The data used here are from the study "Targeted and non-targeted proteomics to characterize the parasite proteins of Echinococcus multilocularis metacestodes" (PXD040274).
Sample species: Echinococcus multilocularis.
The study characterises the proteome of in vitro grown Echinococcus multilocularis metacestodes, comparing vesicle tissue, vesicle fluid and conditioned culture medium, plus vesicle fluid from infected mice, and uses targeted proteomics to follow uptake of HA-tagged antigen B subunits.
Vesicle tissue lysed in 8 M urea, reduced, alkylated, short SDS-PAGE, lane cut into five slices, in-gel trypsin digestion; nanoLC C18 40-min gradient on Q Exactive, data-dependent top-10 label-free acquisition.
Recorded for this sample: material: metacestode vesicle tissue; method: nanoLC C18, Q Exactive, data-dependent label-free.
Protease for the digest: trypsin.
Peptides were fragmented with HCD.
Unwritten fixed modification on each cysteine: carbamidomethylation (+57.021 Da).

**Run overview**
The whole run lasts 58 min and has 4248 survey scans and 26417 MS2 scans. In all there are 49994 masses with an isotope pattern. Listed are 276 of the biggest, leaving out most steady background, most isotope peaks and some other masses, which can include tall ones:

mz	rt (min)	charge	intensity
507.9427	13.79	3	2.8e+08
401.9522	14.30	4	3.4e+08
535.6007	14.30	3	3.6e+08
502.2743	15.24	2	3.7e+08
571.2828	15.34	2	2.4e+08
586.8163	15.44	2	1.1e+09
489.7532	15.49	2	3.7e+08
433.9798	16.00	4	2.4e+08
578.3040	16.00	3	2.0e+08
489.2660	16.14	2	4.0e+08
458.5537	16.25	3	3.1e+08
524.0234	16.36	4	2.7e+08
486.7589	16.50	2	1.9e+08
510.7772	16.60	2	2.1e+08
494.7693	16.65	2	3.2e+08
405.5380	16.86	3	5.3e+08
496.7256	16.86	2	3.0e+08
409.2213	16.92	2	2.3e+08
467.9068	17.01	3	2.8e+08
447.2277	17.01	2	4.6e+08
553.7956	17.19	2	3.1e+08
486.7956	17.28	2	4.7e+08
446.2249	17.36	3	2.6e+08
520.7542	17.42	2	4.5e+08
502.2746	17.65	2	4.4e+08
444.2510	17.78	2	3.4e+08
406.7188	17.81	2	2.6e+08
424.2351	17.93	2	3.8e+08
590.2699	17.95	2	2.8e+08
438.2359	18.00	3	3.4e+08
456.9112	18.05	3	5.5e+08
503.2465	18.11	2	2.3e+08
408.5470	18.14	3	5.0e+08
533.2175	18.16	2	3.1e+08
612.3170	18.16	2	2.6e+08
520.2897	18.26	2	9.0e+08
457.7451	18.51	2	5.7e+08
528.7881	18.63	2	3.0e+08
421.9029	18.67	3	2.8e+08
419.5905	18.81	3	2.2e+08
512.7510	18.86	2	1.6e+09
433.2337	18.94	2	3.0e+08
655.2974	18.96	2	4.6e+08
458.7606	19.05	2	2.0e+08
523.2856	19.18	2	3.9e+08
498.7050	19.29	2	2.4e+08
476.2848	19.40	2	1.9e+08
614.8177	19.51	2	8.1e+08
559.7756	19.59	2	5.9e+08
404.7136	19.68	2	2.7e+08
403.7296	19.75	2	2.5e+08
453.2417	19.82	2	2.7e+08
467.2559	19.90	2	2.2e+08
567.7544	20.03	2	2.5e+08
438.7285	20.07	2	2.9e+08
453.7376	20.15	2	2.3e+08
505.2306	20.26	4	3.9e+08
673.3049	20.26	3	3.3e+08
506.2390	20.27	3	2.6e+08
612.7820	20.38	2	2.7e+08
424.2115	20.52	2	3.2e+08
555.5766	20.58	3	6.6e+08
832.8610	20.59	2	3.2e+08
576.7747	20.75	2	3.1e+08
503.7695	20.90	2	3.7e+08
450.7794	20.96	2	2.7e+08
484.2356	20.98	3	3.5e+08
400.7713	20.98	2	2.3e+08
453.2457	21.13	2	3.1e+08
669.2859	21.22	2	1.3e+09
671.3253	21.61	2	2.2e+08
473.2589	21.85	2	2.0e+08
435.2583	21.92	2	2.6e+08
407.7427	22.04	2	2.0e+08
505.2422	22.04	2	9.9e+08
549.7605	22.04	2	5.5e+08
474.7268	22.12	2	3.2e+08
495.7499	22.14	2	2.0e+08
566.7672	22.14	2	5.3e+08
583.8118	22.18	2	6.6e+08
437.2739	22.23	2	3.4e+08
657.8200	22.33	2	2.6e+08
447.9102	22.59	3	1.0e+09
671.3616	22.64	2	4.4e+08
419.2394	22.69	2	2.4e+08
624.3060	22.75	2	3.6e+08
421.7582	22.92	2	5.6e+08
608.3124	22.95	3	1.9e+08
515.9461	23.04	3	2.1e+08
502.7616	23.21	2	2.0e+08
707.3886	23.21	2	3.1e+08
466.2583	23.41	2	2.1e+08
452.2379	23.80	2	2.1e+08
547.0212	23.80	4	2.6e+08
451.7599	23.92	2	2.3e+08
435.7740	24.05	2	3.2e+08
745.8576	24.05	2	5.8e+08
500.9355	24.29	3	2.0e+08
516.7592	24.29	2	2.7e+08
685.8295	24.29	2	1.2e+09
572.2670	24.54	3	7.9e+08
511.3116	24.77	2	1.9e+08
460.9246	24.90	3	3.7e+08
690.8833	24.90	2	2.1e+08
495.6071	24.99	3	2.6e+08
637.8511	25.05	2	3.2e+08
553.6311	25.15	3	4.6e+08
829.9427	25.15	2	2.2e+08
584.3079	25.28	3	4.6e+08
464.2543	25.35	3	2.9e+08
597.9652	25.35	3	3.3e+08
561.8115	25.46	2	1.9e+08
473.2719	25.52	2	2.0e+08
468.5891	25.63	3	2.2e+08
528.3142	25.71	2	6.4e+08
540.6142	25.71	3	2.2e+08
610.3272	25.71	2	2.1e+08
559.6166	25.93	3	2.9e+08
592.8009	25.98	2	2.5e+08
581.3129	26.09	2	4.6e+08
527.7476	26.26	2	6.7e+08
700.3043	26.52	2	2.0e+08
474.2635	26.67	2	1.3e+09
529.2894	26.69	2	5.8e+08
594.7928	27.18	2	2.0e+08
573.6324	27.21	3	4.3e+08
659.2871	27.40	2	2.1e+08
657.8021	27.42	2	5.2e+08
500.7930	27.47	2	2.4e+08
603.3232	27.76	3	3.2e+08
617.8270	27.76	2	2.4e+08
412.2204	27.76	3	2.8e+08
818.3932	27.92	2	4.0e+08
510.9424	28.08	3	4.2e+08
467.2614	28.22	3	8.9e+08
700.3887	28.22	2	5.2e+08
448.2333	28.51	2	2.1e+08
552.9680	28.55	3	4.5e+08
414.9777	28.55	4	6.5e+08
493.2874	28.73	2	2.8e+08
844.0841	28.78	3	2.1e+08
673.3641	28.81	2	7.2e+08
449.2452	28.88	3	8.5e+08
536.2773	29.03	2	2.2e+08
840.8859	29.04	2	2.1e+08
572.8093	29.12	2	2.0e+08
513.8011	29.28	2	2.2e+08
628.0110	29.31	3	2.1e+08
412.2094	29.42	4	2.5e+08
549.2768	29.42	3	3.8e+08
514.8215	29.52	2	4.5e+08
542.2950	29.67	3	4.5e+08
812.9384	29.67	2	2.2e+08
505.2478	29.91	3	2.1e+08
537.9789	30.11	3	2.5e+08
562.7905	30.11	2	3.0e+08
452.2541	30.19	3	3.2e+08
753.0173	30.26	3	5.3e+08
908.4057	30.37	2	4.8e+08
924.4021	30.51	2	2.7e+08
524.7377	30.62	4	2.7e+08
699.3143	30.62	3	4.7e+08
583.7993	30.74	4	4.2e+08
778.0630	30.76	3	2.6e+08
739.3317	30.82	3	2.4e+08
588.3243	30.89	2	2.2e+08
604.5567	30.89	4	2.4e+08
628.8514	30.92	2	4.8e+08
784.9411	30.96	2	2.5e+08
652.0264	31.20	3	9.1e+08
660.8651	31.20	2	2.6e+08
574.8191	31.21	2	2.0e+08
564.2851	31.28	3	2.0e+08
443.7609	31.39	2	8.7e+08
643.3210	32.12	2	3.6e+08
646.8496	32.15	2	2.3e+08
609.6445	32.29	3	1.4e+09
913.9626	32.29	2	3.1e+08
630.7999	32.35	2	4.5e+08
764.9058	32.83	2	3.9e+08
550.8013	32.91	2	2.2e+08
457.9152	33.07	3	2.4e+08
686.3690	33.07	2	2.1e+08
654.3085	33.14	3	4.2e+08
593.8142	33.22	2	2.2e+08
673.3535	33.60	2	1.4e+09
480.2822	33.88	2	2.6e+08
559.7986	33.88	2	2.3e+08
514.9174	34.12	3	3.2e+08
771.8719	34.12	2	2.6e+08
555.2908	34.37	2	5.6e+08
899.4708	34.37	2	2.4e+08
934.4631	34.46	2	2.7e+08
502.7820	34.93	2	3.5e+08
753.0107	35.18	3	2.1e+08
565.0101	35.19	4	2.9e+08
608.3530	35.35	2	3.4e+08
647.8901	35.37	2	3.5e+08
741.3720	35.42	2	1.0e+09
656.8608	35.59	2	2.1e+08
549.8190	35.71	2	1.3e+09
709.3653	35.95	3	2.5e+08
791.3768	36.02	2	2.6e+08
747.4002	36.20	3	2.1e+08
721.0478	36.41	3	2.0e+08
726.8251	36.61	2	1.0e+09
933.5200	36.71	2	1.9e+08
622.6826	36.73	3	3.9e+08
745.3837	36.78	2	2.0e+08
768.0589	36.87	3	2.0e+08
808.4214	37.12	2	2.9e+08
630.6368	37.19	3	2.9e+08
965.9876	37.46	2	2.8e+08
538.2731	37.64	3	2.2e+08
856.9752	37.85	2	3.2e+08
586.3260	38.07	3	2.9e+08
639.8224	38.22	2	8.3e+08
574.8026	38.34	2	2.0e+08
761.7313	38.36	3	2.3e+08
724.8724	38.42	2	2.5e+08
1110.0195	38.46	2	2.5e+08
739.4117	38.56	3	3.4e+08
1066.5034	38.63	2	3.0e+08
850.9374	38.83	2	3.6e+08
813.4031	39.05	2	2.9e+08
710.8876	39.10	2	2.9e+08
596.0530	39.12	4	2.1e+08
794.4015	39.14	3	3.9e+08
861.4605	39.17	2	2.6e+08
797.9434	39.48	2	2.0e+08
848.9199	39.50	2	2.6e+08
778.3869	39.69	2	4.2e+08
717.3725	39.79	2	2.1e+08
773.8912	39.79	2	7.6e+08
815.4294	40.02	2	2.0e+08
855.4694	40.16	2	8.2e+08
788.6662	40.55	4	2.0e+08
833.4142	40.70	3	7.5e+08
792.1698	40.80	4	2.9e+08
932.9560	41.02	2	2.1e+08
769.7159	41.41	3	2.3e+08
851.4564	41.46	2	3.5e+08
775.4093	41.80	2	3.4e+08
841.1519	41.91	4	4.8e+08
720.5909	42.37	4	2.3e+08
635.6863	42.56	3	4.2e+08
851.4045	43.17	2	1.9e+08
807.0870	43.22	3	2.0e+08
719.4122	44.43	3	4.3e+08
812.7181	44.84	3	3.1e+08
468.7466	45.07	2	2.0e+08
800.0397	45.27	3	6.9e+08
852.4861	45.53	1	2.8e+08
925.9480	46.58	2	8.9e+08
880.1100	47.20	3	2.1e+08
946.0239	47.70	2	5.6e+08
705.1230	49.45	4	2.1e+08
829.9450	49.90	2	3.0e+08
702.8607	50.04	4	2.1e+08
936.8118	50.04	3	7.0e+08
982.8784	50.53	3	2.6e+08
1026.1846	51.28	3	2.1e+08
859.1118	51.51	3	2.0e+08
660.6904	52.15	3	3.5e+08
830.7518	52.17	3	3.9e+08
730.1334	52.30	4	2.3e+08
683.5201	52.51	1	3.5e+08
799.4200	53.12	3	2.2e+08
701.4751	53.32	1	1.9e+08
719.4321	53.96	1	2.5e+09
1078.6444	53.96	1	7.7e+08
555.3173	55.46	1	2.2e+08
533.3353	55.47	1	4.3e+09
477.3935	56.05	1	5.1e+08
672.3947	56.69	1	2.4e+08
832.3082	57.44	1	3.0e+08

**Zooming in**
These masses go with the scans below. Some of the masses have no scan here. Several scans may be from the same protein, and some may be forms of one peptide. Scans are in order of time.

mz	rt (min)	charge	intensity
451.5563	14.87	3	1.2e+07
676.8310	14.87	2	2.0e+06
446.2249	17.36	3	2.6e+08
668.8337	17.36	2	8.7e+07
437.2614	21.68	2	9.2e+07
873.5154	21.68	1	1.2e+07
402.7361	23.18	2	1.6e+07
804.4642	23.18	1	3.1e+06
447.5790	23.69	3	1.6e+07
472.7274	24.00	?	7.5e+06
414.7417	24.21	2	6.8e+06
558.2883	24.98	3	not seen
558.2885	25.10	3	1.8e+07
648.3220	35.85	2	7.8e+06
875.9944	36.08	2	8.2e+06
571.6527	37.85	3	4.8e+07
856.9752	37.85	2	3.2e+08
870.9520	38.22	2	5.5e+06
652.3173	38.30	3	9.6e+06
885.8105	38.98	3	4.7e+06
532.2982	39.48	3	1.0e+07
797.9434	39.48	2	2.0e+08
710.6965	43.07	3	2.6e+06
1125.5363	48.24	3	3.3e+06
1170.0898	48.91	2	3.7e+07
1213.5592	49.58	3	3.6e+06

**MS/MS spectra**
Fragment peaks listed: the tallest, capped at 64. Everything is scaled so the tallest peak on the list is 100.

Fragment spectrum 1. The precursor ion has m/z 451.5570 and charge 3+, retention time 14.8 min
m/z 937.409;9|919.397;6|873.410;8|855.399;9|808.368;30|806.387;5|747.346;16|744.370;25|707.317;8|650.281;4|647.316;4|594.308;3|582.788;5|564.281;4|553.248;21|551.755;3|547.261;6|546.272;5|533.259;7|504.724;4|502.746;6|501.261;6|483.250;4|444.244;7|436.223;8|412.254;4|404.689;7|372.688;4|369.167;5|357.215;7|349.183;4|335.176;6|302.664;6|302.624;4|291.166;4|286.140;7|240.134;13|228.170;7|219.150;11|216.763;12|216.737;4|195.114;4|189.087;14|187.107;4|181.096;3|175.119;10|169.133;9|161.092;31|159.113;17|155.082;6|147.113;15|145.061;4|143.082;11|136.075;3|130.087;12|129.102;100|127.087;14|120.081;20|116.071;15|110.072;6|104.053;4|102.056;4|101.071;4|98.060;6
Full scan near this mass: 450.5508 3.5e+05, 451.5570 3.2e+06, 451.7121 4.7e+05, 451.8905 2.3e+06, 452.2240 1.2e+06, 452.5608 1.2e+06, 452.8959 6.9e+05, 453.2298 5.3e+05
ID: TSVKEPM(+15.99)QTGMK
Est. probability: 99%
Source protein: ATP synthase subunit alpha (EmuJ_000720500, A0A068Y4E4)
Assignments: Imm-Q (101.071), Imm-E (102.056), Imm-M (104.053), y1-18 (129.102), y1-17 (130.087), y1 (147.113), a2 (161.092), b2 (189.087), y3 (335.176), int(VKE) (357.215), y7-64^2 (372.688), y7^2 (404.689), y4 (436.223), int(SVKE) (444.244), y9-64^2 (501.261), y9^2 (533.259), y5-18 (546.272), y5-17 (547.261), y5 (564.281), y10^2 (582.788), y6-64 (647.316), y7-64 (744.370), y7 (808.368), y8-64 (873.410), y8-18 (919.397), y8 (937.409)

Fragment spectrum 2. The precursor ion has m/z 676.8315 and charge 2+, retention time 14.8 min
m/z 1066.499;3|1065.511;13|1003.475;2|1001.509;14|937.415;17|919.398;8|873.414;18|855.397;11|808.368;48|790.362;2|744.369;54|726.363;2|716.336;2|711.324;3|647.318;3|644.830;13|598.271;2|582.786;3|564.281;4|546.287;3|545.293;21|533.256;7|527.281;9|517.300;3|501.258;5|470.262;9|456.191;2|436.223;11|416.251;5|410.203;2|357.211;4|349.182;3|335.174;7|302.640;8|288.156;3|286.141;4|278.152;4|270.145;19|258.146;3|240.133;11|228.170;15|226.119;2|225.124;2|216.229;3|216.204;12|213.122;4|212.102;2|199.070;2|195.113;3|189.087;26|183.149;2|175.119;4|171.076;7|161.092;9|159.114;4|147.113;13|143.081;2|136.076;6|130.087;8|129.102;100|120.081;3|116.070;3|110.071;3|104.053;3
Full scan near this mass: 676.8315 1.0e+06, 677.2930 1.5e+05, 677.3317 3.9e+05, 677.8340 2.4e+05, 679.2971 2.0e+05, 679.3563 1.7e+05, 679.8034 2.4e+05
Same neutral mass as scan 1, in a different charge state and at about the same time. Shared peaks include scan 1's y1, y3, y4, y5, y7, y8, y9^2 and y10^2.
ID: TSVKEPM(+15.99)QTGMK
Est. probability: 99%
Source protein: ATP synthase subunit alpha (EmuJ_000720500, A0A068Y4E4)
Assignments: Imm-M (104.053), y1-18 (129.102), y1-17 (130.087), y1 (147.113), a2 (161.092), b2-18 (171.076), b2 (189.087), int(VK) (228.170), int(KE-18) (240.133), int(KE) (258.146), b3-18 (270.145), y2 (278.152), b3 (288.156), y3 (335.174), int(VKE) (357.211), b4 (416.251), y4 (436.223), y9-64^2 (501.258), a5 (517.300), b5-18 (527.281), y9^2 (533.256), b5 (545.293), y5 (564.281), y10^2 (582.786), prec-64^2 (644.830), y6-64 (647.318), y6 (711.324), y7-64 (744.369), y7-18 (790.362), y7 (808.368), y8-64 (873.414), y8-18 (919.398), y8 (937.415), y9-64 (1001.509), y9 (1065.511)

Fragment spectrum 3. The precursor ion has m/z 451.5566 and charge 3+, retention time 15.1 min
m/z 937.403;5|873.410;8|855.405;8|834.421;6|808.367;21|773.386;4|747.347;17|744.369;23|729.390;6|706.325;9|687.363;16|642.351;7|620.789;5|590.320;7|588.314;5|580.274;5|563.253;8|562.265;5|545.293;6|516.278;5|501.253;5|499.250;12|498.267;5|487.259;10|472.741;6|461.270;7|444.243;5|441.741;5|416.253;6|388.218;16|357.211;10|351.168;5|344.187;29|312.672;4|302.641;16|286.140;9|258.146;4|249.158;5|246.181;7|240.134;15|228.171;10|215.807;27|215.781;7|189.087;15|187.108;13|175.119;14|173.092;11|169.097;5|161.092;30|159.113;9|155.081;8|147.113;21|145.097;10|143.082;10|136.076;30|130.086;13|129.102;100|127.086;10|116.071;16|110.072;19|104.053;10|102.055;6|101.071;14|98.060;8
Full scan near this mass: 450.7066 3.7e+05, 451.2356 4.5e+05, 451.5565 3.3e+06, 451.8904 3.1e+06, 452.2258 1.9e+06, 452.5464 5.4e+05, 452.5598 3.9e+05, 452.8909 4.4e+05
Same neutral mass as scan 2, at another charge and at about the same time. A modification may sit on another residue here, which would move the fragments between the two sites. Recurring here: that scan's b2, b4, b5, y1, y7 and y8.
ID: TSVKEPMQTGM(+15.99)K
Est. probability: 99%
Source protein: ATP synthase subunit alpha (EmuJ_000720500, A0A068Y4E4)
Assignments: Imm-Q (101.071), Imm-E (102.055), Imm-M (104.053), y1-18 (129.102), y1-17 (130.086), y1 (147.113), a2 (161.092), b2 (189.087), b6-18^2 (312.672), y3 (351.168), int(VKE) (357.211), y4-64 (388.218), b4 (416.253), int(SVKE) (444.243), y5-64 (516.278), b5 (545.293), y5-18 (562.265), y5-17 (563.253), y5 (580.274), b6 (642.351), y7-64 (744.369), b7 (773.386), y7 (808.367), y8-64 (873.410), y8 (937.403)

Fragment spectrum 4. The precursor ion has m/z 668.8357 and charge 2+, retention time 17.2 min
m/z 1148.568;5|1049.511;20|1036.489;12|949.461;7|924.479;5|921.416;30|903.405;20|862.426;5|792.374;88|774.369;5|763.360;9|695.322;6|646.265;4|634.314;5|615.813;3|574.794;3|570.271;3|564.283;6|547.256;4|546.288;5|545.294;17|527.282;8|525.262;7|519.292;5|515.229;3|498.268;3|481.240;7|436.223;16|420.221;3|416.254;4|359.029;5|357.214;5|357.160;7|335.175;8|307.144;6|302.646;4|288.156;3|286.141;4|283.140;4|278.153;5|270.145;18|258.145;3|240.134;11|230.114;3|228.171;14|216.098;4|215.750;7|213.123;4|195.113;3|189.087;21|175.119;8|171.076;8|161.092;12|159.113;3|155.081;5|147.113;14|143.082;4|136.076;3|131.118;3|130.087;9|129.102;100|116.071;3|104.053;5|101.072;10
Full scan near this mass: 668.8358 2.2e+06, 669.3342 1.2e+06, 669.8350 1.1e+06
Relative to scan 3, the neutral mass is about 15.99 Da lighter. The peaks in common include that scan's b2, b4, b5 and y1. Shifted by that mass: that scan's y3 to 335.175, y5 to 564.283, y7 to 792.374, y8 to 921.416.
ID: TSVKEPMQTGMK
Est. probability: 99%
Source protein: ATP synthase subunit alpha (EmuJ_000720500, A0A068Y4E4)
Assignments: Imm-Q (101.072), Imm-M (104.053), y1-18 (129.102), y1-17 (130.087), y1 (147.113), a2 (161.092), b2-18 (171.076), b2 (189.087), int(VK) (228.171), int(QT) (230.114), int(KE-18) (240.134), int(KE) (258.145), b3-18 (270.145), y2 (278.153), b3 (288.156), y3 (335.175), int(PMQ) (357.160), int(VKE) (357.214), b4 (416.254), y4 (436.223), int(PMQTG) (515.229), y9^2 (525.262), b5-18 (527.282), b5 (545.294), y5-17 (547.256), y5 (564.283), y10^2 (574.794), int(PMQTGM) (646.265), y6 (695.322), y7-18 (774.369), y7 (792.374), y8-18 (903.405), y8 (921.416), y9 (1049.511)

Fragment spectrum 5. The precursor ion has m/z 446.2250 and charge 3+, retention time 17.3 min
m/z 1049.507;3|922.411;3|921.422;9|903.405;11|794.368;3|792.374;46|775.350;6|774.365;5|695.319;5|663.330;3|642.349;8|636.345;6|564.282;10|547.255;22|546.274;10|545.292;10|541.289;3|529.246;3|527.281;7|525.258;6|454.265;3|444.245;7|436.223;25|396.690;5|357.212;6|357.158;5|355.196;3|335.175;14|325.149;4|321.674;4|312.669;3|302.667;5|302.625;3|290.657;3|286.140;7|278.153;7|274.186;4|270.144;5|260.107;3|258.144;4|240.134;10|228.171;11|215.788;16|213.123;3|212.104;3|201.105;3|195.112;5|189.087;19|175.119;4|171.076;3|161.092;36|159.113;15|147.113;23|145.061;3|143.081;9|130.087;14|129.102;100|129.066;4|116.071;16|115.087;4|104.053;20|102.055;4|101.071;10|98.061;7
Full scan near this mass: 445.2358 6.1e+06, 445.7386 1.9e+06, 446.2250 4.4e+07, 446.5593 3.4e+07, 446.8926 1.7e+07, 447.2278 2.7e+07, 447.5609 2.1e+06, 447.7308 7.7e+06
The same neutral mass as scan 4, in a different charge state and at about the same time. The peaks in common include scan 4's y3, y4, y5, y6, y7, y8, y9 and y9^2.
ID: TSVKEPMQTGMK
Est. probability: 99%
Source protein: ATP synthase subunit alpha (EmuJ_000720500, A0A068Y4E4)
Assignments: Imm-Q (101.071), Imm-E (102.055), Imm-M (104.053), y1-18 (129.102), y1-17 (130.087), y1 (147.113), a2 (161.092), b2-18 (171.076), b2 (189.087), int(VK) (228.171), int(KE-18) (240.134), int(KE) (258.144), int(MQ) (260.107), b3-18 (270.144), y2 (278.153), b6-18^2 (312.669), b6^2 (321.674), y3 (335.175), int(KEP) (355.196), int(PMQ) (357.158), int(VKE) (357.212), y7^2 (396.690), y4 (436.223), int(SVKE) (444.245), int(VKEP) (454.265), y9^2 (525.258), b5-18 (527.281), b5 (545.292), y5-18 (546.274), y5-17 (547.255), y5 (564.282), b6 (642.349), y6 (695.319), y7-18 (774.365), y7-17 (775.350), y7 (792.374), y8-18 (903.405), y8 (921.422), y9 (1049.507)

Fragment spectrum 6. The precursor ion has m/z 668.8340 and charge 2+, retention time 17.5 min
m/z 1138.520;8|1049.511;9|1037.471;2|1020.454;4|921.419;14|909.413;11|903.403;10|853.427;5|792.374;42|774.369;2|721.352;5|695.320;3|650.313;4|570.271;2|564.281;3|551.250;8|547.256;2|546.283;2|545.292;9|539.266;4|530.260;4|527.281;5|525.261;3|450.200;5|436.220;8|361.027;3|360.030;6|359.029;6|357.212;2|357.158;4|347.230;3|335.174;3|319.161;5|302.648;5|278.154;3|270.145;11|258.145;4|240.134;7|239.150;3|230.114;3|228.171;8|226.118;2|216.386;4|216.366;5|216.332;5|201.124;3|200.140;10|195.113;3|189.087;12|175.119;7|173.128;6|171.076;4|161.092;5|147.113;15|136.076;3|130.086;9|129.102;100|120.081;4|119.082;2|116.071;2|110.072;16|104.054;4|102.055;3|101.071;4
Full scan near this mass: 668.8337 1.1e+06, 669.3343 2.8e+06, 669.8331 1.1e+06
Same neutral mass as scan 5, in a different charge state and at about the same time. Shared peaks include that scan's y3, y4, y5, y6, y7, y8, y9 and y9^2.
ID: TSVKEPMQTGMK
Est. probability: 99%
Source protein: ATP synthase subunit alpha (EmuJ_000720500, A0A068Y4E4)
Assignments: Imm-Q (101.071), Imm-E (102.055), Imm-M (104.054), y1-18 (129.102), y1-17 (130.086), y1 (147.113), a2 (161.092), b2-18 (171.076), b2 (189.087), b3-18 (270.145), y2 (278.154), y3 (335.174), int(PMQ) (357.158), int(VKE) (357.212), y4 (436.220), y9^2 (525.261), b5-18 (527.281), b10^2 (530.260), b5 (545.292), y5-17 (547.256), y5 (564.281), y6 (695.320), y7-18 (774.369), y7 (792.374), y8-18 (903.403), y8 (921.419), y9 (1049.511)

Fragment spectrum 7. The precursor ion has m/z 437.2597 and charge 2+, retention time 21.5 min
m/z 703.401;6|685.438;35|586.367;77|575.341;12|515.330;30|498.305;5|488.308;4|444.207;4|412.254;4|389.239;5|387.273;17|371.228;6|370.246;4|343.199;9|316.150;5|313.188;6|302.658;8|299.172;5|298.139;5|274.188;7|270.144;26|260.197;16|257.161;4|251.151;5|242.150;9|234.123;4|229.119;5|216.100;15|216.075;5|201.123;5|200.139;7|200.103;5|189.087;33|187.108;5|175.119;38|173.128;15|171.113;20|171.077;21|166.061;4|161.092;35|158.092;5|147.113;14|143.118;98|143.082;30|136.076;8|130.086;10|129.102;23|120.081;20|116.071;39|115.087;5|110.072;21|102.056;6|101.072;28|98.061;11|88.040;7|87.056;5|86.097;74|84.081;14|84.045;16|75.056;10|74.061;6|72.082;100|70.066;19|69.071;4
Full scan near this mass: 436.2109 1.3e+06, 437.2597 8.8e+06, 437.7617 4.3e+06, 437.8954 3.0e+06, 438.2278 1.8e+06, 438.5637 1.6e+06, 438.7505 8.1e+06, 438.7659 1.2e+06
ID: STVAQLVR
Est. probability: 99%
Source protein: ATP synthase subunit alpha (EmuJ_000720500, A0A068Y4E4)
Assignments: Imm-V (72.082), Imm-T (74.061), Imm-Q-17 (84.045), Imm-L/I (86.097), Imm-Q (101.072), int(VA-28) (143.118), y1-17 (158.092), a2 (161.092), b2-18 (171.077), int(VA) (171.113), int(TV-28) (173.128), y1 (175.119), b2 (189.087), int(AQ) (200.103), int(TV) (201.123), int(QL) (242.150), y2-17 (257.161), b3-18 (270.144), y2 (274.188), int(VAQ) (299.172), int(AQL) (313.188), y3-17 (370.246), y3 (387.273), int(VAQL) (412.254), y4-17 (498.305), y4 (515.330), y5 (586.367), y6 (685.438)

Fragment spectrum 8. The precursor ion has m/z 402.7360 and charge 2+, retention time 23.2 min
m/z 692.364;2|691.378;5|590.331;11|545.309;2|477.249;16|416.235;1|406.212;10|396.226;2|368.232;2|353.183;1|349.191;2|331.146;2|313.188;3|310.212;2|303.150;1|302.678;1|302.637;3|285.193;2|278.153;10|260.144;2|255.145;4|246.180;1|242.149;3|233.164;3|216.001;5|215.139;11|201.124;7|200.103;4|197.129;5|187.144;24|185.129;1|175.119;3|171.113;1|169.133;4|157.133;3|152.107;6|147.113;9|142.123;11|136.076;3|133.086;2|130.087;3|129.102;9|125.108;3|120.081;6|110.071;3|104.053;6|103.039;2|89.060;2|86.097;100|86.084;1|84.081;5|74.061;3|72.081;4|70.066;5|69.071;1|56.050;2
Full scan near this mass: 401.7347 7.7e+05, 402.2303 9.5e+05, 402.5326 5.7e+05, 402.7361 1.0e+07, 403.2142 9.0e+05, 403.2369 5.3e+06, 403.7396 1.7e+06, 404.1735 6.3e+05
ID: LTIAGAMK
Est. probability: 99%
Source protein: ATP synthase subunit alpha (EmuJ_000720500, A0A068Y4E4)
Assignments: Imm-T (74.061), Imm-K-17 (84.081), Imm-L/I (86.097), Imm-M (104.053), y1-18 (129.102), y1-17 (130.087), y1 (147.113), int(IA-28) (157.133), int(IA) (185.129), a2 (187.144), b2-18 (197.129), int(AGA) (200.103), b2 (215.139), int(IAG) (242.149), y2-18 (260.144), y2 (278.153), b3-18 (310.212), int(IAGA) (313.188), int(AGAM) (331.146), y3 (349.191), y4 (406.212), y5 (477.249), y6 (590.331), y7 (691.378)

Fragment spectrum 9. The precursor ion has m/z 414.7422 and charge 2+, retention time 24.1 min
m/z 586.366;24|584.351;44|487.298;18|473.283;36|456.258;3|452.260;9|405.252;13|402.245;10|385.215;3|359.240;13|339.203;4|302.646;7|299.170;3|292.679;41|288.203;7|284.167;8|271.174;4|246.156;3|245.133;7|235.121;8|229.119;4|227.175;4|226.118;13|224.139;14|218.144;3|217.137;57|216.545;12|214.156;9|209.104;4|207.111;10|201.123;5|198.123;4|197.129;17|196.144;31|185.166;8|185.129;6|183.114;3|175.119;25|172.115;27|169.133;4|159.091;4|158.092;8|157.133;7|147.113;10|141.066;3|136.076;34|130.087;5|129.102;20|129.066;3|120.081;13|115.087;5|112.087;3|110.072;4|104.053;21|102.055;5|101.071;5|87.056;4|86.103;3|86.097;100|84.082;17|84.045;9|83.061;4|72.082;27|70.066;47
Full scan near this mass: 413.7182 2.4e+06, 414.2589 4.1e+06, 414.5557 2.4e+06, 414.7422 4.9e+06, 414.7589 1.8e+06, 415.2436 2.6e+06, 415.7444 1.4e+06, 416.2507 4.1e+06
ID: MLPQLAR
Est. probability: 99%
Source protein: Ubiquilin 1 (EmuJ_000262500, A0A087W2T2)
Assignments: Imm-P (70.066), Imm-Q-17 (84.045), Imm-L/I (86.097), Imm-Q (101.071), Imm-M (104.053), Imm-R-17 (112.087), int(LA-28) (157.133), y1-17 (158.092), y1 (175.119), int(LA) (185.129), int(PQ-28) (198.123), a2 (217.137), int(PQ) (226.118), b2 (245.133), y2 (246.156), y5-17^2 (284.167), y5^2 (292.679), int(LPQ) (339.203), y3 (359.240), y4 (487.298), y5 (584.351)

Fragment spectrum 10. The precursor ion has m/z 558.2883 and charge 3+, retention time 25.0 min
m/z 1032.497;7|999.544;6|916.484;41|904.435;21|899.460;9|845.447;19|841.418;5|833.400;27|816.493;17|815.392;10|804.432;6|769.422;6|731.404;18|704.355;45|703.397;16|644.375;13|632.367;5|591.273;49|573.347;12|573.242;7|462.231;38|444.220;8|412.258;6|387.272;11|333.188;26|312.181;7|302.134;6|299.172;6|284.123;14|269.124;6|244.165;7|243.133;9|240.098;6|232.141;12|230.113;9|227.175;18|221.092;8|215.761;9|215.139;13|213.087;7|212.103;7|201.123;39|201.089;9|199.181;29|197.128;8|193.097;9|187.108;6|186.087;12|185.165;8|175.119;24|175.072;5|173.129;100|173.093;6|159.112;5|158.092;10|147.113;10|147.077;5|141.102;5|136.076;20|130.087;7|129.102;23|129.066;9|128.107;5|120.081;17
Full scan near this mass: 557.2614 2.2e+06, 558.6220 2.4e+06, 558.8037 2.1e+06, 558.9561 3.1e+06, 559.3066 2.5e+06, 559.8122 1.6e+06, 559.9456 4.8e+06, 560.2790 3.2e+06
ID: ILGQTQQAELEETGR
Est. probability: 99%
Source protein: ATP synthase subunit alpha (EmuJ_000720500, A0A068Y4E4)
Assignments: y1-17 (158.092), y1 (175.119), a2 (199.181), b2 (227.175), y2 (232.141), int(LGQ) (299.172), y3 (333.188), b4 (412.258), y4-18 (444.220), y4 (462.231), y5 (591.273), y6 (704.355), b7 (769.422), y7-18 (815.392), y7 (833.400), y8 (904.435), y9 (1032.497)

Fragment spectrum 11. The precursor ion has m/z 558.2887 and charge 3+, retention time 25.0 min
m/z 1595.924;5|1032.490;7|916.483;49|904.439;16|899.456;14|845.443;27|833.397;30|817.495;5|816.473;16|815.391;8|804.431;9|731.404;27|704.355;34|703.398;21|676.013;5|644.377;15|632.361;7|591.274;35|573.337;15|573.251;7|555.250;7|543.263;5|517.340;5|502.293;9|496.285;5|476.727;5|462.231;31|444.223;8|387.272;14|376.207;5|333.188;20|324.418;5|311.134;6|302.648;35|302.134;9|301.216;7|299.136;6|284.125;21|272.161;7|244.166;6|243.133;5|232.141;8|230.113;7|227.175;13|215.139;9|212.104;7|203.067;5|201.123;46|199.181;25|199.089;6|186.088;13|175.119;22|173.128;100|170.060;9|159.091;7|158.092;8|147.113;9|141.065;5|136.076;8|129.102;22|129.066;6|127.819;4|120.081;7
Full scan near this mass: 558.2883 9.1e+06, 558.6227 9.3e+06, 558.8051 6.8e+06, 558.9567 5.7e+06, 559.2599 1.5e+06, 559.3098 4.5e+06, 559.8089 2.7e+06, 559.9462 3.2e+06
Same precursor as scan 10 and at about the same time. The peaks in common include scan 10's y2, y3, y4, y5, y6, y7, y8 and y9.
ID: ILGQTQQAELEETGR
Est. probability: 99%
Source protein: ATP synthase subunit alpha (EmuJ_000720500, A0A068Y4E4)
Assignments: y1-17 (158.092), y1 (175.119), a2 (199.181), b2 (227.175), y2 (232.141), y3 (333.188), y4-18 (444.223), y4 (462.231), y5 (591.274), y6 (704.355), y7-18 (815.391), y7 (833.397), y8 (904.439), y9 (1032.490)

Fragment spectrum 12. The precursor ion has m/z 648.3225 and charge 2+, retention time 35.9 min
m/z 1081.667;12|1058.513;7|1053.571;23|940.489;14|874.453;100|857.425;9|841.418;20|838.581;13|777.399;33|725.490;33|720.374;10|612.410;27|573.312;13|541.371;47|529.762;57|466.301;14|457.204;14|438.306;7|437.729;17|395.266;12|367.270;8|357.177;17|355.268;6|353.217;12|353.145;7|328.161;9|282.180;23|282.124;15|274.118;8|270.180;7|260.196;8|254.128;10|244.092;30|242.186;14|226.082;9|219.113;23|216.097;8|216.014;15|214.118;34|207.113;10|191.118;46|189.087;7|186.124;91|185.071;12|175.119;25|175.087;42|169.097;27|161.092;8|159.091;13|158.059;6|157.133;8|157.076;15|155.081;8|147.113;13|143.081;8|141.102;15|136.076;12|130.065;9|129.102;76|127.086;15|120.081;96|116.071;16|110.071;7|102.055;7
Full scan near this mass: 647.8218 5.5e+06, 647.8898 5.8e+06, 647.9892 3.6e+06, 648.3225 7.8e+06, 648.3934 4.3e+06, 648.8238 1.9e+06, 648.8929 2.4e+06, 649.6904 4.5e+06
ID: no peptide assigned
Some peaks fit a peptide that may have been co-isolated: NVNEIIAPALIK, charge 2, m/z 647.89; its peaks: y1 (147.113), b2 (214.118), y2 (260.196), b3 (328.161), b4 (457.204), y5 (541.371), y6 (612.410), y7 (725.490), y8 (838.581), y10 (1081.667)

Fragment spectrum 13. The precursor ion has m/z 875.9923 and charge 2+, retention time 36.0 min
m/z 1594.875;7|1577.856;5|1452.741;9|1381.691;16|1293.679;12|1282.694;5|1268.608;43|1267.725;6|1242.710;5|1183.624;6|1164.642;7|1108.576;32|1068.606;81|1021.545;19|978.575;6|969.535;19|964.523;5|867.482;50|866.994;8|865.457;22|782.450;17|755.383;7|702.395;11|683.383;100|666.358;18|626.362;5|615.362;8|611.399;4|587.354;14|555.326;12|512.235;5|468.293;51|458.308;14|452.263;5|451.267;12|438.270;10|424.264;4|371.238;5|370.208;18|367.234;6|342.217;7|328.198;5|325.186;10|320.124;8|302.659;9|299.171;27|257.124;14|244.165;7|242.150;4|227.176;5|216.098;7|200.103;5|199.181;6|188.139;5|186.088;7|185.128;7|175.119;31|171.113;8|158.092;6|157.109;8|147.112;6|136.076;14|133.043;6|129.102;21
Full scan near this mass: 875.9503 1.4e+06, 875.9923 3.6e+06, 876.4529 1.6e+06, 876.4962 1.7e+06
ID: RAGAIVDVPVGEELLGR
Est. probability: 99%
Source protein: ATP synthase subunit alpha (EmuJ_000720500, A0A068Y4E4)
Assignments: y1-18 (157.109), y1-17 (158.092), int(LG) (171.113), y1 (175.119), int(AI) (185.128), int(LL-28) (199.181), int(AGA) (200.103), int(LL) (227.176), int(GAI) (242.150), y3-17 (328.198), b5-17 (452.263), y4 (458.308), int(PVGEE) (512.235), y5 (587.354), b7-17 (666.358), b7 (683.383), b8 (782.450), prec-18^2 (866.994), prec-17^2 (867.482), y9 (969.535), b10 (978.575), y10 (1068.606), b12 (1164.642), y11 (1183.624), y12 (1282.694), b13 (1293.679), y16-17 (1577.856), y16 (1594.875)

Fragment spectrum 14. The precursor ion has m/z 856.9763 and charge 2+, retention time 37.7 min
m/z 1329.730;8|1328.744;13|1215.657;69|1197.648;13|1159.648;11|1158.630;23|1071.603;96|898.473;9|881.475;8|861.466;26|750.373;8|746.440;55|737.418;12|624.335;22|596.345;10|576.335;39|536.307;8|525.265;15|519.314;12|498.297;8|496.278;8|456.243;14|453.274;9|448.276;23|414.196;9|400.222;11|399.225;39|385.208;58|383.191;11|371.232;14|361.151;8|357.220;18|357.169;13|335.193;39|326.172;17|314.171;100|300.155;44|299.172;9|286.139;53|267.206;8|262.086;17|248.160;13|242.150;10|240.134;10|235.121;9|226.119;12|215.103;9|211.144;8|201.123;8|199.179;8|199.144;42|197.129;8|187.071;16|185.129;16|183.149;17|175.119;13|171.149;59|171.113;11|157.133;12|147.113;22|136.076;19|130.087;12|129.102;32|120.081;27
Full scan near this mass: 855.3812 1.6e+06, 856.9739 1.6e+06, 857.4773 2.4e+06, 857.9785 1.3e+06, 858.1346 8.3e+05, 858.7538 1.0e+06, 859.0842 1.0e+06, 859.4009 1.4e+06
ID: VVDALGSPIDGLGAISTK
Est. probability: 99%
Source protein: ATP synthase subunit alpha (EmuJ_000720500, A0A068Y4E4)
Assignments: y1-18 (129.102), y1-17 (130.087), y1 (147.113), int(AL-28) (157.133), int(LG) (171.113), a2 (171.149), int(PI-28) (183.149), int(AL) (185.129), int(DA) (187.071), b2 (199.144), int(IS) (201.123), int(PI) (211.144), int(VD) (215.103), int(ALG) (242.150), y2 (248.160), int(VDA) (286.139), int(GLGA) (299.172), int(DAL) (300.155), b3 (314.171), int(PID) (326.172), y3 (335.193), int(PIDG) (383.191), b4 (385.208), int(VDAL) (399.225), y4 (448.276), int(PIDGL) (496.278), b5 (498.297), y5 (519.314), y11^2 (536.307), y6 (576.335), b7-18 (624.335), y8 (746.440), y9 (861.466), y11 (1071.603), y12 (1158.630), y13-18 (1197.648), y13 (1215.657), y14 (1328.744)

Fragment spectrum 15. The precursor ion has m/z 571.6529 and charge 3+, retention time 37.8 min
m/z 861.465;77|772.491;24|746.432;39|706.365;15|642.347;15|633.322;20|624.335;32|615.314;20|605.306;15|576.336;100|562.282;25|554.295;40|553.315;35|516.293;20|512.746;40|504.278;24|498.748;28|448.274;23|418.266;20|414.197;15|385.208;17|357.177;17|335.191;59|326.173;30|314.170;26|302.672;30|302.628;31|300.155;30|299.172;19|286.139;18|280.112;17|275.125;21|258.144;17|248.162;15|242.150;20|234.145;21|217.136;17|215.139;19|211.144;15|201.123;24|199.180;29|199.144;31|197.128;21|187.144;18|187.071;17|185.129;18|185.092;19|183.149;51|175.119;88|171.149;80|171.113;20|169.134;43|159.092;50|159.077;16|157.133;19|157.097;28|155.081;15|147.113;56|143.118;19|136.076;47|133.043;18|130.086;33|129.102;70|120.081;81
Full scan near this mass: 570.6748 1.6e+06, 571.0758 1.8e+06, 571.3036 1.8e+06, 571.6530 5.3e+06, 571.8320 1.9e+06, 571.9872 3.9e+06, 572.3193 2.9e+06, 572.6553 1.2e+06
Same neutral mass as scan 14, in a different charge state and at about the same time. The peaks in common include that scan's b4, y1, y2, y3, y4, y6, y8 and y9.
ID: VVDALGSPIDGLGAISTK
Est. probability: 99%
Source protein: ATP synthase subunit alpha (EmuJ_000720500, A0A068Y4E4)
Assignments: y1-18 (129.102), y1-17 (130.086), y1 (147.113), y3-18^2 (159.092), a2 (171.149), b2 (199.144), int(ALG) (242.150), y2 (248.162), int(LGS) (258.144), int(VDA) (286.139), int(GLGA) (299.172), int(DAL) (300.155), b3 (314.170), int(PID) (326.173), y3 (335.191), int(DALG) (357.177), b4 (385.208), y4 (448.274), y6 (576.336), b7-18 (624.335), b7 (642.347), y8 (746.432), y9 (861.465)

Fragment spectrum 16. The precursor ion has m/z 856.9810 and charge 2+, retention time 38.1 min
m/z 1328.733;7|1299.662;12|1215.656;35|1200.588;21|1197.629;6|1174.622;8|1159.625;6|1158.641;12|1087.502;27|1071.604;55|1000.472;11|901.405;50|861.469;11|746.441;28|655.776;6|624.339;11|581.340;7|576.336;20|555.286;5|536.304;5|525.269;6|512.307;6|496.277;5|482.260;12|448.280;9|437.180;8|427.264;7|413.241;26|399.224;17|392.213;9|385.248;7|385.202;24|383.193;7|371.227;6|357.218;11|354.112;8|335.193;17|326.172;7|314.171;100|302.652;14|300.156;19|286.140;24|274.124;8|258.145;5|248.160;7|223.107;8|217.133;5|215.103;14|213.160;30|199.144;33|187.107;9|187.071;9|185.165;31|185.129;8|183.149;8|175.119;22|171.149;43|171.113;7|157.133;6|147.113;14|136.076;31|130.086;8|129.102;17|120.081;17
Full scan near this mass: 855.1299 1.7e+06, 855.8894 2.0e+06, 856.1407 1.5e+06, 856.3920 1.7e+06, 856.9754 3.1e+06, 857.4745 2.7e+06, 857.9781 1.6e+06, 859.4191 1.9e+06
The same precursor as scan 14 and at about the same time. Shared peaks include scan 14's y6, y8, y9, y11, y11^2, y12, y13 and y14.
ID: VVDALGSPIDGLGAISTK
Est. probability: 90%
Source protein: ATP synthase subunit alpha (EmuJ_000720500, A0A068Y4E4)
Assignments: y1-18 (129.102), y1-17 (130.086), y1 (147.113), int(AL-28) (157.133), int(LG) (171.113), a2 (171.149), int(AL) (185.129), int(DA) (187.071), int(VD-28) (187.107), b2 (199.144), int(VD) (215.103), y2 (248.160), int(LGS) (258.145), int(VDA) (286.140), int(DAL) (300.156), b3 (314.171), int(PID) (326.172), y3 (335.193), int(PIDG) (383.193), b4 (385.202), int(VDAL) (399.224), y4 (448.280), int(PIDGL) (496.277), y11^2 (536.304), y6 (576.336), b7-18 (624.339), y8 (746.441), y9 (861.469), y11 (1071.604), y12 (1158.641), y13 (1215.656), y14 (1328.733)

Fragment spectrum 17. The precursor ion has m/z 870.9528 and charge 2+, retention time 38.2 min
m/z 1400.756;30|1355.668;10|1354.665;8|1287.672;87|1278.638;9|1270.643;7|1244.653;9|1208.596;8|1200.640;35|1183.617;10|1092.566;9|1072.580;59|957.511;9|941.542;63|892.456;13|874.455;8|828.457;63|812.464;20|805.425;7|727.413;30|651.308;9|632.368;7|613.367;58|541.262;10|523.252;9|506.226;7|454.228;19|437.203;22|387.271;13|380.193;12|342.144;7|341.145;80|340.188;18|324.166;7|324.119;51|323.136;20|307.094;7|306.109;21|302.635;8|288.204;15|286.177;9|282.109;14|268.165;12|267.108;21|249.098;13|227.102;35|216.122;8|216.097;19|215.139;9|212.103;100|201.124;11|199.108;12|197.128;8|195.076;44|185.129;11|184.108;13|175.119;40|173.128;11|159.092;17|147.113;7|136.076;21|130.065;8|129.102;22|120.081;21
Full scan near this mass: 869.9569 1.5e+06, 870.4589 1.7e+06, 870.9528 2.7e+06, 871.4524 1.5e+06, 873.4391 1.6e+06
ID: NPELSQMLTNPEVLR
Est. probability: 99%
Source protein: Ubiquilin 1 (EmuJ_000262500, A0A087W2T2)
Assignments: int(LS-28) (173.128), y1 (175.119), a2 (184.108), b2-17 (195.076), int(LT-18) (197.128), int(PE-28) (199.108), int(LS) (201.124), b2 (212.103), int(LT) (215.139), int(SQ) (216.097), int(PE) (227.102), y2 (288.204), b3-18 (323.136), b3-17 (324.119), int(PEL) (340.188), b3 (341.145), y3 (387.271), b4-17 (437.203), b4 (454.228), b5-18 (523.252), b5 (541.262), y5 (613.367), b6-18 (651.308), y6 (727.413), y7 (828.457), y8 (941.542), y9 (1072.580), y10-17 (1183.617), y10 (1200.640), y11-17 (1270.643), y11 (1287.672), y12 (1400.756)

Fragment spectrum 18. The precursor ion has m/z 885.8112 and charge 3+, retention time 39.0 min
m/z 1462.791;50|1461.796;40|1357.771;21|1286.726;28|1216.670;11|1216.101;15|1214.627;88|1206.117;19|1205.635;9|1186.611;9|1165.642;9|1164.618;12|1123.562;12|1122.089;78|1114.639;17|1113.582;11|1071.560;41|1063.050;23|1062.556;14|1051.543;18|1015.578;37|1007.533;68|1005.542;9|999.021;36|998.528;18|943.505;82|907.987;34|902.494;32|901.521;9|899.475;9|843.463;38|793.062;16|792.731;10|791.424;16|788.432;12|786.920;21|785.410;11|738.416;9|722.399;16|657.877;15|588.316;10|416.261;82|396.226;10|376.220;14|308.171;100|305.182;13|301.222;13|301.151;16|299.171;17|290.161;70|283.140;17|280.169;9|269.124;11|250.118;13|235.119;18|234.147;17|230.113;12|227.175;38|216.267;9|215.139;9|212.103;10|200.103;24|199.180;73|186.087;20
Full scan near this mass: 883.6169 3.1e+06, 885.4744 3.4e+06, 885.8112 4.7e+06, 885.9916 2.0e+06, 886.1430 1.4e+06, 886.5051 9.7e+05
ID: ILGQTQQAELEETGRVLSIGDGIAR selected as M+1
Est. probability: 99%
Source protein: ATP synthase subunit alpha (EmuJ_000720500, A0A068Y4E4)
Assignments: int(GQ) (186.087), a2 (199.180), int(QA) (200.103), int(QT-18) (212.103), b2 (227.175), int(QT) (230.113), int(LGQ) (299.171), y4 (416.261), y6 (588.316), y13^2 (657.877), y14^2 (722.399), y15^2 (786.920), y8 (788.432), y16^2 (843.463), y17-17^2 (899.475), y9 (901.521), y17^2 (907.987), y18^2 (943.505), y19-18^2 (998.528), y19-17^2 (999.021), y19^2 (1007.533), y20-17^2 (1063.050), y20^2 (1071.560), y21-17^2 (1113.582), y21^2 (1122.089), y23-18^2 (1205.635), y23-17^2 (1206.117), y23^2 (1214.627)

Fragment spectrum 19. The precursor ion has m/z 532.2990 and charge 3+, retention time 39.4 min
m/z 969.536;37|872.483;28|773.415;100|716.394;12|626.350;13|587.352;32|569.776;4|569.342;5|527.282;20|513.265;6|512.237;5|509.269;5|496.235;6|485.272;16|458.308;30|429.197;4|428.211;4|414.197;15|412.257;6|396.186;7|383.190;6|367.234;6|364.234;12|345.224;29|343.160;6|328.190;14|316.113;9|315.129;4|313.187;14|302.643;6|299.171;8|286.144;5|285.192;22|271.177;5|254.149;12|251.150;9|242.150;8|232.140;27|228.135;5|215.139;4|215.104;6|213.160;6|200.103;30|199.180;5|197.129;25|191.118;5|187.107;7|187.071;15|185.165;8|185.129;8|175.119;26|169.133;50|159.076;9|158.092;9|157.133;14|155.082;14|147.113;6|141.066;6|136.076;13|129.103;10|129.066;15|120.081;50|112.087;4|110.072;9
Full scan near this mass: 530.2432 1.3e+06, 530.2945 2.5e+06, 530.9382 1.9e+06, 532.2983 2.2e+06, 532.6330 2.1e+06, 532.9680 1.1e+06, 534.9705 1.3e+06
Relative to scan 13, this peptide measures about 156.09 Da lighter. Recurring here: scan 13's y1, y4, y5 and y9. Moved by the same mass: that scan's b7 to 527.282 (b6 here), b8 to 626.350 (b7 here).
ID: AGAIVDVPVGEELLGR
Est. probability: 99%
Source protein: ATP synthase subunit alpha (EmuJ_000720500, A0A068Y4E4)
Assignments: Imm-R-17 (112.087), b2 (129.066), int(AI-28) (157.133), y1-17 (158.092), int(GE-28) (159.076), int(VP-28) (169.133), y1 (175.119), int(AI) (185.129), int(IV-28) (185.165), int(GE) (187.071), int(VD-28) (187.107), int(VP) (197.129), b3 (200.103), int(IV) (213.160), int(VD) (215.104), y2 (232.140), int(GAI) (242.150), int(PVG) (254.149), a4 (285.192), b4 (313.187), int(GEE) (316.113), y3 (345.224), int(PVGE) (383.190), b5 (412.257), int(GEEL) (429.197), y4 (458.308), y9^2 (485.272), b6-18 (509.269), int(PVGEE) (512.237), b6 (527.282), y5-18 (569.342), y5 (587.352), b7 (626.350), y6 (716.394), y7 (773.415), y8 (872.483), y9 (969.536)

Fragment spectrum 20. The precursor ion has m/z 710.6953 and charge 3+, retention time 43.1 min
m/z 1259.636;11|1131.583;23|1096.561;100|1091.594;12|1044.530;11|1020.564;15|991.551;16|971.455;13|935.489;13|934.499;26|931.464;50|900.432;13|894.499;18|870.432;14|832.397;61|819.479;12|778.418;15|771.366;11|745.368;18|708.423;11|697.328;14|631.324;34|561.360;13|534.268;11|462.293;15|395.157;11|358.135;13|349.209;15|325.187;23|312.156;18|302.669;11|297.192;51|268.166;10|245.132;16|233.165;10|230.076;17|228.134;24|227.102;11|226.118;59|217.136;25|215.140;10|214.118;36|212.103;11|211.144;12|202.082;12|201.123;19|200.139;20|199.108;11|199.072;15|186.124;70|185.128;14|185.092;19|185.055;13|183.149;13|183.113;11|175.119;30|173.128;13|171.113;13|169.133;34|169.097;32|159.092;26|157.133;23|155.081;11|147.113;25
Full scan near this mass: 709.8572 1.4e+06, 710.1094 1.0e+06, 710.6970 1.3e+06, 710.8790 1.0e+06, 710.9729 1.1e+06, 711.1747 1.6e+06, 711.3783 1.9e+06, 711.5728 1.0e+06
ID: NVMESPLVQSLVSNPEVMR selected as M+1
Est. probability: 99%
Source protein: Ubiquilin 1 (EmuJ_000262500, A0A087W2T2)
Assignments: y1 (175.119), a2 (186.124), b2 (214.118), y4 (534.268), y5 (631.324), y6 (745.368), b7 (771.366), y7 (832.397), b8 (870.432), y8 (931.464), y9 (1044.530), y10 (1131.583), y11 (1259.636)

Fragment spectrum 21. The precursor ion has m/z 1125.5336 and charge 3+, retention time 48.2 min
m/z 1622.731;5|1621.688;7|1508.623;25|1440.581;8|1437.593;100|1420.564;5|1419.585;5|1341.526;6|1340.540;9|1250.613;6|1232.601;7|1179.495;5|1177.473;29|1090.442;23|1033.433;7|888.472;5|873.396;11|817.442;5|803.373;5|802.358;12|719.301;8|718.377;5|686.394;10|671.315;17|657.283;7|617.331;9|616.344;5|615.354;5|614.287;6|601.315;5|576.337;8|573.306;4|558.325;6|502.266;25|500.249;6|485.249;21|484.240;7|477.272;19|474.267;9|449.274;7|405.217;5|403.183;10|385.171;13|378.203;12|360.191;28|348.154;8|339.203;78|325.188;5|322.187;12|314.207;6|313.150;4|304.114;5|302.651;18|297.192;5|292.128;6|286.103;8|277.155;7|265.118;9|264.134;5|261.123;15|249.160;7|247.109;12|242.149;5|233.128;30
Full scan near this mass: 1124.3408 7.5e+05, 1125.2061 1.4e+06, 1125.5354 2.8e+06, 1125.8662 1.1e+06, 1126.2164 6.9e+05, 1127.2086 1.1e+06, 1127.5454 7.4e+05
ID: YTIVVSATASDAAPLQYLAPYSGCAMGEYFR selected as M+2
Est. probability: 80%
Other possibilities: YTIVVSATASDAAPLQ(+0.98)YLAPYSGCAMGEYFR selected as M+1, 20%
A deamidated peptide is hard to tell from a heavier isotope of the unmodified one.
Source protein: ATP synthase subunit alpha (EmuJ_000720500, A0A068Y4E4)
Assignments under the best match: int(PY-28) (233.128), int(LQ) (242.149), b2-18 (247.109), int(YL-28) (249.160), int(PY) (261.123), int(QY-28) (264.134), b2 (265.118), int(YL) (277.155), int(QY) (292.128), int(TIV) (314.207), y2 (322.187), int(PLQ) (339.203), int(PYS) (348.154), b3-18 (360.191), b3 (378.203), a4 (449.274), b4 (477.272), y3 (485.249), int(PLQY) (502.266), b5-18 (558.325), b5 (576.337), y4 (614.287), int(PLQYL) (615.354), y5 (671.315), y12^2 (719.301), y6 (802.358), b8-18 (817.442), y7 (873.396), b9-18 (888.472), y8 (1033.433), y9 (1090.442), y10 (1177.473), b13-18 (1232.601), b13 (1250.613), y11 (1340.540), y12-18 (1419.585), y12-17 (1420.564), y12 (1437.593), y13 (1508.623), y14 (1621.688)

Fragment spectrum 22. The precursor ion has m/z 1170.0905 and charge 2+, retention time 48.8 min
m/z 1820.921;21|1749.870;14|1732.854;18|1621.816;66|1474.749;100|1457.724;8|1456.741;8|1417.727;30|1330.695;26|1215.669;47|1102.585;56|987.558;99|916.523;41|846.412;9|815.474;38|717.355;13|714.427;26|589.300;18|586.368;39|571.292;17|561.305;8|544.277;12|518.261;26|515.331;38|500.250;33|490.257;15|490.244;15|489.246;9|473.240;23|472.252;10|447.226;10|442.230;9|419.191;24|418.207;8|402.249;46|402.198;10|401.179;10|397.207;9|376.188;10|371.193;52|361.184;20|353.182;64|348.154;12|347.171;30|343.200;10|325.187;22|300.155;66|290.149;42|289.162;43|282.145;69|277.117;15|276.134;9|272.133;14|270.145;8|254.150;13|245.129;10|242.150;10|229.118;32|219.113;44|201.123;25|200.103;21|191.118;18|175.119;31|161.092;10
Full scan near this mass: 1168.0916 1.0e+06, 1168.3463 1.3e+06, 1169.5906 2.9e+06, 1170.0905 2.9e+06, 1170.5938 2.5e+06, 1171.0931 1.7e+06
ID: EVAAFAQFGSDLDATTQALLNR selected as M+1
Est. probability: 99%
Source protein: ATP synthase subunit alpha (EmuJ_000720500, A0A068Y4E4)
Assignments: y1 (175.119), int(AF-28) (191.118), int(AQ) (200.103), a2 (201.123), int(AF) (219.113), b2 (229.118), int(VAA) (242.150), y2-17 (272.133), int(QF) (276.134), b3-18 (282.145), y2 (289.162), int(AAF) (290.149), b3 (300.155), a4 (343.200), int(FAQ) (347.171), b4-18 (353.182), int(AAFA) (361.184), b4 (371.193), int(ATTQ) (402.198), y3 (402.249), int(AFAQ) (418.207), b5-18 (500.250), y4 (515.331), b5 (518.261), a6 (561.305), b6-18 (571.292), y5 (586.368), b6 (589.300), y6 (714.427), b7 (717.355), y7 (815.474), b8-18 (846.412), y8 (916.523), y9 (987.558), y10 (1102.585), y11 (1215.669), y12 (1330.695), y13 (1417.727), y14-18 (1456.741), y14-17 (1457.724), y14 (1474.749), y15 (1621.816), y16-17 (1732.854), y16 (1749.870), y17 (1820.921)

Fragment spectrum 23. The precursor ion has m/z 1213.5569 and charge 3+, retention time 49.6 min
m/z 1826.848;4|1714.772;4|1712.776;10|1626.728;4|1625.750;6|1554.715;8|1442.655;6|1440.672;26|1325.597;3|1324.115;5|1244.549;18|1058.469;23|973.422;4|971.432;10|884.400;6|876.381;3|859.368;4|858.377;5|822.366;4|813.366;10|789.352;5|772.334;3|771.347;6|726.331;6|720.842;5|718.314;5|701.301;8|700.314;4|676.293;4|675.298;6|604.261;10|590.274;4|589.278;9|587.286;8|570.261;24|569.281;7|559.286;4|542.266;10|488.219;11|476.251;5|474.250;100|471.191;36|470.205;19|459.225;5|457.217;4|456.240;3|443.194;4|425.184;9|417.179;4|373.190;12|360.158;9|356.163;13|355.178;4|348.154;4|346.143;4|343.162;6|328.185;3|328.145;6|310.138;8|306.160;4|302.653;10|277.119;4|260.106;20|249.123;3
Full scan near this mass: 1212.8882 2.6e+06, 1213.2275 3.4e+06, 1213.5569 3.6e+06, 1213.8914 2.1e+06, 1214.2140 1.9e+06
ID: QMLDVMASNPETFEAFLSANPVWSSASHDPAMR selected as M+2
Est. probability: 95%
Other possibilities: QMLDVMASN(+0.98)PETFEAFLSANPVWSSASHDPAMR selected as M+1, 5%
A deamidated peptide is hard to tell from a heavier isotope of the unmodified one.
Source protein: Ubiquilin 1 (EmuJ_000262500, A0A087W2T2)
Assignments under the best match: int(TF) (249.123), b2 (260.106), int(FE) (277.119), y2 (306.160), int(LDV) (328.185), int(DVM) (346.143), int(FEA) (348.154), b3-18 (355.178), b3-17 (356.163), int(MLD) (360.158), b3 (373.190), int(DVMA) (417.179), y4-18 (456.240), y4-17 (457.217), int(MLDV) (459.225), b4-18 (470.205), b4-17 (471.191), y4 (474.250), b4 (488.219), b5-18 (569.281), b5-17 (570.261), b5 (587.286), y5 (589.278), int(PETFE) (604.261), int(PETFEA) (675.298), b6-18 (700.314), b6-17 (701.301), b6 (718.314), y13^2 (720.842), y6 (726.331), b7-18 (771.347), b7-17 (772.334), b7 (789.352), y7 (813.366), b8-18 (858.377), b8-17 (859.368), b8 (876.381), y8 (884.400), y9 (971.432), b9-17 (973.422), y10 (1058.469), y11 (1244.549), y24^2 (1324.115), y12-18 (1325.597), y13 (1440.672), y14 (1554.715), y15 (1625.750), y16 (1712.776)

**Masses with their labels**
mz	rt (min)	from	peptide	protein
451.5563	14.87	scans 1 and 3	TSVKEPMQTGM(+15.99)K	ATP synthase subunit alpha (A0A068Y4E4)
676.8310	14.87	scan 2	TSVKEPM(+15.99)QTGMK	ATP synthase subunit alpha (A0A068Y4E4)
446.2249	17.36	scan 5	TSVKEPMQTGMK	ATP synthase subunit alpha (A0A068Y4E4)
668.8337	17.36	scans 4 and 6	TSVKEPMQTGMK	ATP synthase subunit alpha (A0A068Y4E4)
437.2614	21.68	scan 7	STVAQLVR	ATP synthase subunit alpha (A0A068Y4E4)
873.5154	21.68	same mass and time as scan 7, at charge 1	STVAQLVR	ATP synthase subunit alpha (A0A068Y4E4)
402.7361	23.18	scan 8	LTIAGAMK	ATP synthase subunit alpha (A0A068Y4E4)
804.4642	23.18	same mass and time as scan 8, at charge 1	LTIAGAMK	ATP synthase subunit alpha (A0A068Y4E4)
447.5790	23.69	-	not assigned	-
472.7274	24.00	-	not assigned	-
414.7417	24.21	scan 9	MLPQLAR	Ubiquilin 1 (A0A087W2T2)
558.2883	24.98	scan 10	ILGQTQQAELEETGR	ATP synthase subunit alpha (A0A068Y4E4)
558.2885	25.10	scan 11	ILGQTQQAELEETGR	ATP synthase subunit alpha (A0A068Y4E4)
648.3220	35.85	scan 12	not assigned	-
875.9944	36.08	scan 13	RAGAIVDVPVGEELLGR	ATP synthase subunit alpha (A0A068Y4E4)
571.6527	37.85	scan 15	VVDALGSPIDGLGAISTK	ATP synthase subunit alpha (A0A068Y4E4)
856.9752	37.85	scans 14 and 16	VVDALGSPIDGLGAISTK	ATP synthase subunit alpha (A0A068Y4E4)
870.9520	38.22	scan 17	NPELSQMLTNPEVLR	Ubiquilin 1 (A0A087W2T2)
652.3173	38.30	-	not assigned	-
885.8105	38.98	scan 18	ILGQTQQAELEETGRVLSIGDGIAR selected as M+1	ATP synthase subunit alpha (A0A068Y4E4)
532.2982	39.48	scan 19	AGAIVDVPVGEELLGR	ATP synthase subunit alpha (A0A068Y4E4)
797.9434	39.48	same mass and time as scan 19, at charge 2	AGAIVDVPVGEELLGR	ATP synthase subunit alpha (A0A068Y4E4)
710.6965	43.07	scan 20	NVMESPLVQSLVSNPEVMR selected as M+1	Ubiquilin 1 (A0A087W2T2)
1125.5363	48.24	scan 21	YTIVVSATASDAAPLQYLAPYSGCAMGEYFR selected as M+2 (uncertain)	ATP synthase subunit alpha (A0A068Y4E4)
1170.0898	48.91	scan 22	EVAAFAQFGSDLDATTQALLNR selected as M+1	ATP synthase subunit alpha (A0A068Y4E4)
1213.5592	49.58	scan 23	QMLDVMASNPETFEAFLSANPVWSSASHDPAMR selected as M+2	Ubiquilin 1 (A0A087W2T2)

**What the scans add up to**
- Scans 1, 2, 3, 4, 5, 6, 7, 8, 10, 11, 13, 14, 15, 16, 18, 19, 21 and 22: 10 peptides of ATP synthase subunit alpha (EmuJ_000720500, A0A068Y4E4). These scans cover residues 52-76, 126-160, 176-187, 247-254, 256-294 and 435-456 of its 546 residues.
- Scans 9, 17, 20 and 23: 4 peptides of Ubiquilin 1 (EmuJ_000262500, A0A087W2T2). These scans cover residues 148-166, 182-196, 340-372 and 378-384 of its 548 residues.